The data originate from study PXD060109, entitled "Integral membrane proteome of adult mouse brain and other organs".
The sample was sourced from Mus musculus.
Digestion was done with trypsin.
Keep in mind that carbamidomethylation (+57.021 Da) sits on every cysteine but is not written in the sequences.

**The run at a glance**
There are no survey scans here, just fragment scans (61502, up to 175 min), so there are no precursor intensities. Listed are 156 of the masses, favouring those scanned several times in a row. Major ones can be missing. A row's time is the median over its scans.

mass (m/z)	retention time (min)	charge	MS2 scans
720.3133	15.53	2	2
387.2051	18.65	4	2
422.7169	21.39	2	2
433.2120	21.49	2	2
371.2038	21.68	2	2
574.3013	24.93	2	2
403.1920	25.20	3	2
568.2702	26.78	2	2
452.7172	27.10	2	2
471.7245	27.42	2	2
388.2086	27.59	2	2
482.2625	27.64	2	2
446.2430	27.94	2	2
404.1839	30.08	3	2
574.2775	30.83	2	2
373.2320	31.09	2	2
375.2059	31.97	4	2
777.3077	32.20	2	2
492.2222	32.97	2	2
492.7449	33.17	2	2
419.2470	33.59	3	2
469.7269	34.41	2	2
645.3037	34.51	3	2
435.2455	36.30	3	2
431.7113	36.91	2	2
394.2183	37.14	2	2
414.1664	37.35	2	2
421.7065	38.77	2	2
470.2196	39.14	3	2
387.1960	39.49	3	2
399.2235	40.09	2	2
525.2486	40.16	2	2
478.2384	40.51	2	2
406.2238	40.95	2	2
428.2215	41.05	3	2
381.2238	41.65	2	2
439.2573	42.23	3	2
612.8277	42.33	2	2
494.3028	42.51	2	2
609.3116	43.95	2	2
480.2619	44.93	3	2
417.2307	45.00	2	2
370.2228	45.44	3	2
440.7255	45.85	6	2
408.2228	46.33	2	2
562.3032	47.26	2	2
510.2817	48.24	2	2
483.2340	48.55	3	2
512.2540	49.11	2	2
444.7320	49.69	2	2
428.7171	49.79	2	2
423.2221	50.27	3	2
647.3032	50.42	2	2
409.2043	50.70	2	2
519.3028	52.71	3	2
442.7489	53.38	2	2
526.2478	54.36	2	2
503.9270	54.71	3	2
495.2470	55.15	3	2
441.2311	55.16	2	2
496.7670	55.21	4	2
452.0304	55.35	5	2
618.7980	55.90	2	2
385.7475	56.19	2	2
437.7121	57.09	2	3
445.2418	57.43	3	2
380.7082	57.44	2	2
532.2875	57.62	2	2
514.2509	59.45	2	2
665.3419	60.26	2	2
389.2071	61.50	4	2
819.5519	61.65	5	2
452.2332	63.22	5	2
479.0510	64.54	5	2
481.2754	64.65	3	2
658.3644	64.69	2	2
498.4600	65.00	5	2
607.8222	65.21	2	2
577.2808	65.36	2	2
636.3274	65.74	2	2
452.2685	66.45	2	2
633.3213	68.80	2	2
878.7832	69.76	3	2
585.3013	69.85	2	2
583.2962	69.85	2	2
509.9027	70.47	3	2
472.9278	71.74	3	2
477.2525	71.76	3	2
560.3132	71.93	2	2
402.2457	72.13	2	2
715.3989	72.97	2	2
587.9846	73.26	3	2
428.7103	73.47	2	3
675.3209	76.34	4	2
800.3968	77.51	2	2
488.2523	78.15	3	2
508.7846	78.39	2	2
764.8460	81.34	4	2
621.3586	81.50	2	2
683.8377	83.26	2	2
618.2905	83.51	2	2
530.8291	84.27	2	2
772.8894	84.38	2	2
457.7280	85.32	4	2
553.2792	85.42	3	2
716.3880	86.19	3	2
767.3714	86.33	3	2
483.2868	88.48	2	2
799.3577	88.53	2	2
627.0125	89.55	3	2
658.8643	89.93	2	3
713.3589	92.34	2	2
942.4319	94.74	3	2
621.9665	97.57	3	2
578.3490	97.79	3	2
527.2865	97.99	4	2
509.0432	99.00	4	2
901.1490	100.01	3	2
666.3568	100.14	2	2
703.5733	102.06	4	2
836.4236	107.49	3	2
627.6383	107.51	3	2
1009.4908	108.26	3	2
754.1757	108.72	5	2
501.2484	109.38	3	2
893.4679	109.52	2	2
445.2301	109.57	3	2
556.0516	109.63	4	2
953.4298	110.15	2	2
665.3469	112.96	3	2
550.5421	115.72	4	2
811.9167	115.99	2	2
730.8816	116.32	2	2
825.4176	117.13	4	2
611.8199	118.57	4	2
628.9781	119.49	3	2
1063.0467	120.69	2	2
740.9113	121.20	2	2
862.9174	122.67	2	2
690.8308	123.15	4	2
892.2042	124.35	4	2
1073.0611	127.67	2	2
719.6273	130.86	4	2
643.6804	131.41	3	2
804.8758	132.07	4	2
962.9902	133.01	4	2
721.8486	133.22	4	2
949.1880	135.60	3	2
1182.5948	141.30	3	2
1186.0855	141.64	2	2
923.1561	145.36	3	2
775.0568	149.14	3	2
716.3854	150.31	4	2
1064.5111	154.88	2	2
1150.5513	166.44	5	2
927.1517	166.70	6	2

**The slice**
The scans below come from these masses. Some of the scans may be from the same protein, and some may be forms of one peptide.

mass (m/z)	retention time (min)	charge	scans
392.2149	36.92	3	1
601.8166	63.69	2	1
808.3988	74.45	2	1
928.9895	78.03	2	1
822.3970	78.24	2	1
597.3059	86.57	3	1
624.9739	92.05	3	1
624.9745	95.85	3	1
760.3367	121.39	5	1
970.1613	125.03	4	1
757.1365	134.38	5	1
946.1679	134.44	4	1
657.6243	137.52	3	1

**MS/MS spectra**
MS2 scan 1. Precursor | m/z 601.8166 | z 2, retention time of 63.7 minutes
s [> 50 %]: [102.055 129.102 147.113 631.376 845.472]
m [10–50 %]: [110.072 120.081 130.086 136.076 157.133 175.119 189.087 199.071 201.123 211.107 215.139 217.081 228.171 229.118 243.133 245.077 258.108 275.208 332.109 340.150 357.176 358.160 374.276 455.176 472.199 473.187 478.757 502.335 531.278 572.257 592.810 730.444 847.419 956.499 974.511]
Potential peptides: {"(+27.99)-LSEDVEQVKK": 0.85}
Identified fragments:
845.472 y7
129.102 y1-18
102.055 imm(E)
147.113 y1
631.376 y5
730.444 y6
275.208 y2
229.118 b2
455.176 b4-18
473.187 b4
592.810 parent-18(2+)
974.511 y8
199.071 int SE-18
340.150 b3-18
217.081 int SE
211.107 b2-18
130.086 y1-17
374.276 y3
531.278 y9(2+)
332.109 int SED
478.757 y8-18(2+)
572.257 b5
201.123 a2
502.335 y4
358.160 b3
357.176 int VEQ
258.108 int EQ
189.087 int SE-28
956.499 y8-18
245.077 int ED
228.171 int VK

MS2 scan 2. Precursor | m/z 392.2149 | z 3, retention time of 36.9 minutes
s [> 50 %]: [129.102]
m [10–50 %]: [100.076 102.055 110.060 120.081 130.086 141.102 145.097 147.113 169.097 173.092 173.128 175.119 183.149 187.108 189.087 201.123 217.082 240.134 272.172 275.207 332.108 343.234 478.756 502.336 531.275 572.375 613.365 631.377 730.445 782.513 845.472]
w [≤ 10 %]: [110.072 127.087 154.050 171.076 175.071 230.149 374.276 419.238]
Relative to scan 1, the neutral mass is about 28.00 Da lighter. Recurring here: scan 1's y1, y2, y3, y4, y5, y6, y7 and y9(2+). Shifted by that mass: that scan's b2 to 201.123.
Potential peptides: {"LSEDVEQVKK": 0.99}
Identified fragments:
129.102 y1-18
147.113 y1
845.472 y7
631.377 y5
130.086 y1-17
332.108 int SED
173.128 a2
531.275 y9(2+)
275.207 y2
478.756 y8-18(2+)
730.445 y6
102.055 imm(E)
201.123 b2
613.365 y5-18
502.336 y4
374.276 y3

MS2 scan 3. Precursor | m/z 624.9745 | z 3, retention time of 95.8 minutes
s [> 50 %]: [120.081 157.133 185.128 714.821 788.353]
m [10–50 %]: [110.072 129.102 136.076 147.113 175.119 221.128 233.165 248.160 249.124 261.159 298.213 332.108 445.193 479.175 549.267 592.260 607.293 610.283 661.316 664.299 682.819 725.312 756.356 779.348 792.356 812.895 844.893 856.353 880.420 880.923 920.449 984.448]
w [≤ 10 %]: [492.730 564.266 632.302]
Potential peptides: {"LAIFTDDIKMDSQM(+15.99)TK": 0.99}
Identified fragments:
157.133 a2
185.128 b2
120.081 imm(F)
788.353 y13(2+)
714.821 y12(2+)
756.356 y13-64(2+)
233.165 int IF-28
856.353 y7
129.102 y1-18
984.448 y8
332.108 int TDD
792.356 y7-64
479.175 int FTDD
844.893 y14(2+)
261.159 int IF
610.283 y5
682.819 y12-64(2+)
812.895 y14-64(2+)
880.923 y15(2+) iso1
920.449 y8-64
248.160 y2
880.420 y15(2+)
725.312 y6
779.348 y13-18(2+)
298.213 b3
147.113 y1
249.124 int FT
661.316 y6-64
221.128 int FT-28
664.299 y11(2+)
549.267 y9(2+)
445.193 int TDDI
492.730 y8(2+)
632.302 y11-64(2+)

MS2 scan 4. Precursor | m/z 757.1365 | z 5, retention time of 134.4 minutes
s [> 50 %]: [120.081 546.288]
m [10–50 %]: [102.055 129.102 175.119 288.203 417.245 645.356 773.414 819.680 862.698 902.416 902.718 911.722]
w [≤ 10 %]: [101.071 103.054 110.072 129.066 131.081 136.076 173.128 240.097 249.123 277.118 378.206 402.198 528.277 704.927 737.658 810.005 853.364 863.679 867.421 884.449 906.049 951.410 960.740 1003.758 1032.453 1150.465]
Potential peptides: {"SAKDSDDEEEVVHVDRDHFMDEFFEQVEEIR": 0.90}
Identified fragments:
120.081 imm(F)
546.288 y4
645.356 y5
862.698 b22(3+)
773.414 y6
911.722 b23(3+)
288.203 y2
102.055 imm(E)
819.680 b21(3+)
175.119 y1
417.245 y3
277.118 int EF
101.071 imm(Q)
378.206 y6-18(2+)
402.198 b4
960.740 b24(3+)
528.277 y4-18
1003.758 b25(3+)
884.449 y7-18
131.081 a2
110.072 imm(H)
737.658 b19(3+)
249.123 int EF-28
1032.453 b18(2+)

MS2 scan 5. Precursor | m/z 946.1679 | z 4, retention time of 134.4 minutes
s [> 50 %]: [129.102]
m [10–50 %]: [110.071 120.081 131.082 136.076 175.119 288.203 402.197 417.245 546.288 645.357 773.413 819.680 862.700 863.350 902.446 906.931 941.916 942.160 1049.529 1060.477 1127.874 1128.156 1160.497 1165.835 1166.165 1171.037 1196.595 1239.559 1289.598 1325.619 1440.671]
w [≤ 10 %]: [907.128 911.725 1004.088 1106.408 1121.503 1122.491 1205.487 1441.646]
The same neutral mass as scan 4, at another charge and at about the same time. Shared peaks include scan 4's b22(3+), b23(3+), y1, y2, y3, y4, y5 and y6.
Potential peptides: {"SAKDSDDEEEVVHVDRDHFMDEFFEQVEEIR": 0.99}
Identified fragments:
902.446 y7
120.081 imm(F)
1049.529 y8
1166.165 y28(3+) iso1
773.413 y6
645.357 y5
175.119 y1
288.203 y2
862.700 b22(3+)
546.288 y4
131.082 a2
110.071 imm(H)
1239.559 y19(2+)
402.197 b4
1196.595 y9
1325.619 y10
941.916 parent-17(4+)
1165.835 y28(3+)
942.160 parent-17(4+) iso1
417.245 y3
1171.037 y18(2+)
1440.671 y11
819.680 b21(3+)
1122.491 b28(3+)
911.725 b23(3+)
1106.408 b10
1121.503 y17(2+)
1205.487 b11

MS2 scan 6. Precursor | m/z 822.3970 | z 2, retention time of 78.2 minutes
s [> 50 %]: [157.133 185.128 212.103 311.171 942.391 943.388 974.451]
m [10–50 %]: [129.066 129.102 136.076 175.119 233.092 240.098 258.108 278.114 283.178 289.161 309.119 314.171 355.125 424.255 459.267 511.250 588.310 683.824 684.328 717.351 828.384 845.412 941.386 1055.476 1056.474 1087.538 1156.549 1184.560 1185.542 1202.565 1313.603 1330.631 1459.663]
Potential peptides: {"AIEQS(+27.99)IEQEEGLNR": 0.90}
Identified fragments:
157.133 a2
974.451 y8
185.128 b2
1202.565 y10
845.412 y7
459.267 y4
588.310 y5
717.351 y6
240.098 int EQ-18
1087.538 y9
175.119 y1
289.161 y2
258.108 int EQ
1330.631 y11
1459.663 y12
314.171 b3
1184.560 y10-18
1313.603 y11-17
828.384 y7-17

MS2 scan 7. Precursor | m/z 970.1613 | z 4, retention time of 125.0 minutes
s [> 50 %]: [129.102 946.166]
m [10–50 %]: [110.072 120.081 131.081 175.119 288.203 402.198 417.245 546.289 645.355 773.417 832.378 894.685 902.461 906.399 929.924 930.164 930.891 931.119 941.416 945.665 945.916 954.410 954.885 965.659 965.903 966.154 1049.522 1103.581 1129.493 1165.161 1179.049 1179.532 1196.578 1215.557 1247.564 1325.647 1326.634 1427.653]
Compared with scan 4, this peptide measures about 95.97 Da heavier. The peaks in common include that scan's b4, y1, y2, y3, y4, y5 and y6. Shifted by that mass, divided by the ion's charge: that scan's b22(3+) to 894.685.
Potential peptides: {"SAKDS(+79.97)DDEEEVVHVDRDHFM(+15.99)DEFFEQVEEIR": 0.60, "S(+79.97)AKDSDDEEEVVHVDRDHFM(+15.99)DEFFEQVEEIR": 0.15, "SAKDS(+79.97)DDEEEVVHVDRDH(+15.99)FMDEFFEQVEEIR": 0.05}
Identified fragments, assuming the first:
946.166 parent-98(4+) iso2
945.916 parent-98(4+) iso1
902.461 y7
1049.522 y8
288.203 y2
546.289 y4
773.417 y6
1247.564 y19(2+)
645.355 y5
945.665 parent-98(4+)
175.119 y1
110.072 imm(H)
1196.578 y9
966.154 parent-17(4+) iso1
402.198 b4
1215.557 y19-64(2+)
120.081 imm(F)
1179.049 y18(2+)
131.081 a2
1325.647 y10
965.903 parent-17(4+)
417.245 y3
965.659 parent-18(4+)
894.685 b22(3+)
1129.493 y17(2+)

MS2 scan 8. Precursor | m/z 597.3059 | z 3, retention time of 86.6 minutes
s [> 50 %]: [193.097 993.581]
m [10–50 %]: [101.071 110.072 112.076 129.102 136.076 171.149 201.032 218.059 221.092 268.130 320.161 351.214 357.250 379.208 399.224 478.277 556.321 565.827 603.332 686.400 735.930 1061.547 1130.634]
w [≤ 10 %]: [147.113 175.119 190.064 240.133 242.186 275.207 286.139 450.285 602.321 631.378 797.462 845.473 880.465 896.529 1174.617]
Compared with scan 1, this peptide measures about 587.28 Da heavier. The peaks in common include scan 1's y1, y2, y5 and y7.
Potential peptides: {"GCIEK(+27.99)LSEDVEQVKK": 0.80}
Identified fragments:
218.059 b2
357.250 y3-17
1061.547 y9
129.102 y1-18
101.071 imm(Q)
147.113 y1
275.207 y2
845.473 y7
190.064 a2
631.378 y5

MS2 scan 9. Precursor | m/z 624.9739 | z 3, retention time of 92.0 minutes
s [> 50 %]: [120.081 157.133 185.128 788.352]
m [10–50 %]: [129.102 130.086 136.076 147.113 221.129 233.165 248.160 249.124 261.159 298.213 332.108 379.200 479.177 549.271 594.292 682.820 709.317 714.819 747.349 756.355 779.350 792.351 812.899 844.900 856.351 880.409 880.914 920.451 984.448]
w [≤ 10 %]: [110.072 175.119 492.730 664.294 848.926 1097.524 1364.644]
Same precursor as scan 3, but 4 min earlier. A modification may sit on another residue here, which would move the fragments between the two sites. Recurring here: scan 3's y8, y8(2+), y9(2+), y11(2+), y12(2+), y13(2+), y14(2+) and y15(2+).
Potential peptides: {"LAIFTDDIKM(+15.99)DSQMTK": 0.99}
Identified fragments:
157.133 a2
185.128 b2
120.081 imm(F)
788.352 y13(2+)
129.102 y1-18
714.819 y12(2+)
756.355 y13-64(2+)
233.165 int IF-28
147.113 y1
248.160 y2
594.292 y5
856.351 y7
682.820 y12-64(2+)
984.448 y8
844.900 y14(2+)
792.351 y7-64
880.914 y15(2+) iso1
261.159 int IF
332.108 int TDD
479.177 int FTDD
920.451 y8-64
812.899 y14-64(2+)
249.124 int FT
880.409 y15(2+)
130.086 y1-17
779.350 y13-18(2+)
709.317 y6
549.271 y9(2+)
379.200 y3
298.213 b3
221.129 int FT-28
492.730 y8(2+)
664.294 y11(2+)
1097.524 y9

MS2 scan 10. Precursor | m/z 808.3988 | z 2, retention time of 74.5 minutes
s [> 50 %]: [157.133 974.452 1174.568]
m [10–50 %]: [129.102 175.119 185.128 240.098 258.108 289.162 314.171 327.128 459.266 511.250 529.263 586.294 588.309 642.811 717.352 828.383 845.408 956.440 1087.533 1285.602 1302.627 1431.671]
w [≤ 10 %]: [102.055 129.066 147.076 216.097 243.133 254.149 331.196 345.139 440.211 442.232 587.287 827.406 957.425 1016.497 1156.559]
Against scan 6, this peptide measures about 28.00 Da lighter. Shared peaks include that scan's y1, y2, y4, y5, y6, y7, y8 and y9. Shifted by that mass: scan 6's y10 to 1174.568, y11 to 1302.627, y12 to 1431.671.
Potential peptides: {"AIEQSIEQEEGLNR": 0.99}
Identified fragments:
974.452 y8
1174.568 y10
157.133 a2
1087.533 y9
185.128 b2
845.408 y7
459.266 y4
240.098 int EQ-18
717.352 y6
588.309 y5
1431.671 y12
1302.627 y11
258.108 int EQ
175.119 y1
327.128 int EQS-18
314.171 b3
289.162 y2
642.811 y11-18(2+)
529.263 b5
956.440 y8-18
1285.602 y11-17
828.383 y7-17
511.250 b5-18
827.406 y7-18
243.133 int IE
442.232 b4
957.425 y8-17
216.097 int QS
102.055 imm(E)
1156.559 y10-18
345.139 int EQS

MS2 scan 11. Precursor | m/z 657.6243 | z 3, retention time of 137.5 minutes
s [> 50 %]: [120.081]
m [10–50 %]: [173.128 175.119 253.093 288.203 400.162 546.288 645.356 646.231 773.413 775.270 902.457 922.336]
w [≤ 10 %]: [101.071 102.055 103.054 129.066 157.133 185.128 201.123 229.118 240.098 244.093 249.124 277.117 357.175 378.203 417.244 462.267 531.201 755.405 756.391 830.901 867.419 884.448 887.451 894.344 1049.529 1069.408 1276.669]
Compared with scan 5, the neutral mass is about 1810.79 Da lighter. Shared peaks include that scan's y1, y2, y3, y4, y5, y6, y7 and y8.
Potential peptides: {"DHFMDEFFEQVEEIR": 0.99}
Identified fragments:
120.081 imm(F)
546.288 y4
775.270 b6
922.336 b7
645.356 y5
773.413 y6
288.203 y2
902.457 y7
400.162 b3
175.119 y1
253.093 b2
646.231 b5
756.391 y6-17
101.071 imm(Q)
102.055 imm(E)
201.123 int VE-28
417.244 y3
277.117 int EF
1069.408 b8
894.344 a7
1049.529 y8
531.201 b4
884.448 y7-18
755.405 y6-18
378.203 y6-18(2+)
357.175 int EQV
249.124 int EF-28
229.118 int VE

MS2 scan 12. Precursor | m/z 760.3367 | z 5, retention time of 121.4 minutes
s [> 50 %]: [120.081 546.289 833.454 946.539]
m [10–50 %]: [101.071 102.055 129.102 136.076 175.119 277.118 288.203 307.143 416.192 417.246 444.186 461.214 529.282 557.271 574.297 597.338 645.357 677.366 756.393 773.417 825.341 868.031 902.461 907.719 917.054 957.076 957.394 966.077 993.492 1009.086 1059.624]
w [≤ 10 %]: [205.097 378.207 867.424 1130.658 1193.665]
Relative to scan 4, this peptide measures about 16.00 Da heavier. Shared peaks include that scan's y1, y2, y3, y4, y5 and y6. Moved by the same mass, divided by the ion's charge: that scan's b22(3+) to 868.031, b23(3+) to 917.054, b24(3+) to 966.077, b25(3+) to 1009.086.
Potential peptides: {"SAKDSDDEEEVVHVDRDHFM(+15.99)DEFFEQVEEIR": 0.90}
Identified fragments:
120.081 imm(F)
546.289 y4
645.357 y5
868.031 b22(3+)
917.054 b23(3+)
773.417 y6
288.203 y2
175.119 y1
102.055 imm(E)
756.393 y6-17
417.246 y3
101.071 imm(Q)
902.461 y7
966.077 b24(3+)
277.118 int EF
1009.086 b25(3+)
378.207 y6-18(2+)
Further peaks fit a co-eluting peptide: FGANAILGVSLAVCK (2+, m/z 760.42): b2 205.097, y2 307.143, b5 461.214, b6 574.297, y6 677.366, y8 833.454, y9 946.539, y10 1059.624, y11 1130.658

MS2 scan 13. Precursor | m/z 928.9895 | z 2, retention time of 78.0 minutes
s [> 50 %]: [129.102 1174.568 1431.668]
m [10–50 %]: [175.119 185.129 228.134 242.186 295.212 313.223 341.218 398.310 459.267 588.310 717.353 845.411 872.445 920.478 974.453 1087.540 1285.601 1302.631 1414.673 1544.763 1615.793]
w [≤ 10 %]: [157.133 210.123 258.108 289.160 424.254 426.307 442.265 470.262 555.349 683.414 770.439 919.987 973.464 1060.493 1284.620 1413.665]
Against scan 10, this peptide measures about 241.18 Da heavier. The peaks in common include that scan's y5, y6, y7, y8, y9, y10, y11 and y12. Moved by the same mass: that scan's b2 to 426.307 (b4 here), b3 to 555.349 (b5 here), b4 to 683.414 (b6 here), b5 to 770.439 (b7 here).
Potential peptides: {"LKAIEQSIEQEEGLNR": 0.99}
Identified fragments:
1174.568 y10
1431.668 y12
1615.793 y14
974.453 y8
313.223 b3
242.186 b2
1302.631 y11
1544.763 y13
228.134 int LN
1087.540 y9
845.411 y7
459.267 y4
588.310 y5
920.478 parent-17(2+)
1285.601 y11-17
175.119 y1
717.353 y6
872.445 y15(2+)
295.212 b3-18
398.310 a4
185.129 int AI
426.307 b4
157.133 int AI-28
683.414 b6
555.349 b5
919.987 parent-18(2+)
289.160 y2
1284.620 y11-18
770.439 b7
442.265 b8(2+)
1413.665 y12-18
258.108 int EQ

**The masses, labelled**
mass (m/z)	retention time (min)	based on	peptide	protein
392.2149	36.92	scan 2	LSEDVEQVKK	Stx1b
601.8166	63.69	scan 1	(+27.99)-LSEDVEQVKK	Stx1b
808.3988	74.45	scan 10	AIEQSIEQEEGLNR	Stx1b
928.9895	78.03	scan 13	LKAIEQSIEQEEGLNR	Stx1b
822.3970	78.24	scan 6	AIEQS(+27.99)IEQEEGLNR	Stx1b
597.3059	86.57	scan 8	GCIEK(+27.99)LSEDVEQVKK (uncertain)	Stx1b, if the peptide is right
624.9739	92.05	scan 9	LAIFTDDIKM(+15.99)DSQMTK	Stx1b
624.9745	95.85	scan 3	LAIFTDDIKMDSQM(+15.99)TK	Stx1b
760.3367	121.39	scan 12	SAKDSDDEEEVVHVDRDHFM(+15.99)DEFFEQVEEIR	Stx1b
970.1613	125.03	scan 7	SAKDS(+79.97)DDEEEVVHVDRDHFM(+15.99)DEFFEQVEEIR (uncertain)	Stx1b, if the peptide is right
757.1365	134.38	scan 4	SAKDSDDEEEVVHVDRDHFMDEFFEQVEEIR	Stx1b
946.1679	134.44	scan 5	SAKDSDDEEEVVHVDRDHFMDEFFEQVEEIR	Stx1b
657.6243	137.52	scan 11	DHFMDEFFEQVEEIR	Stx1b

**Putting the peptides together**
- Scans 1, 2, 3, 4, 5, 6, 9, 10, 11, 12 and 13: 6 peptides of Syntaxin-1B (Stx1b, P61264). These scans cover residues 10-40, 46-55, 92-107 and 173-188 of its 288 residues. Scans 7 and 8 may belong here too.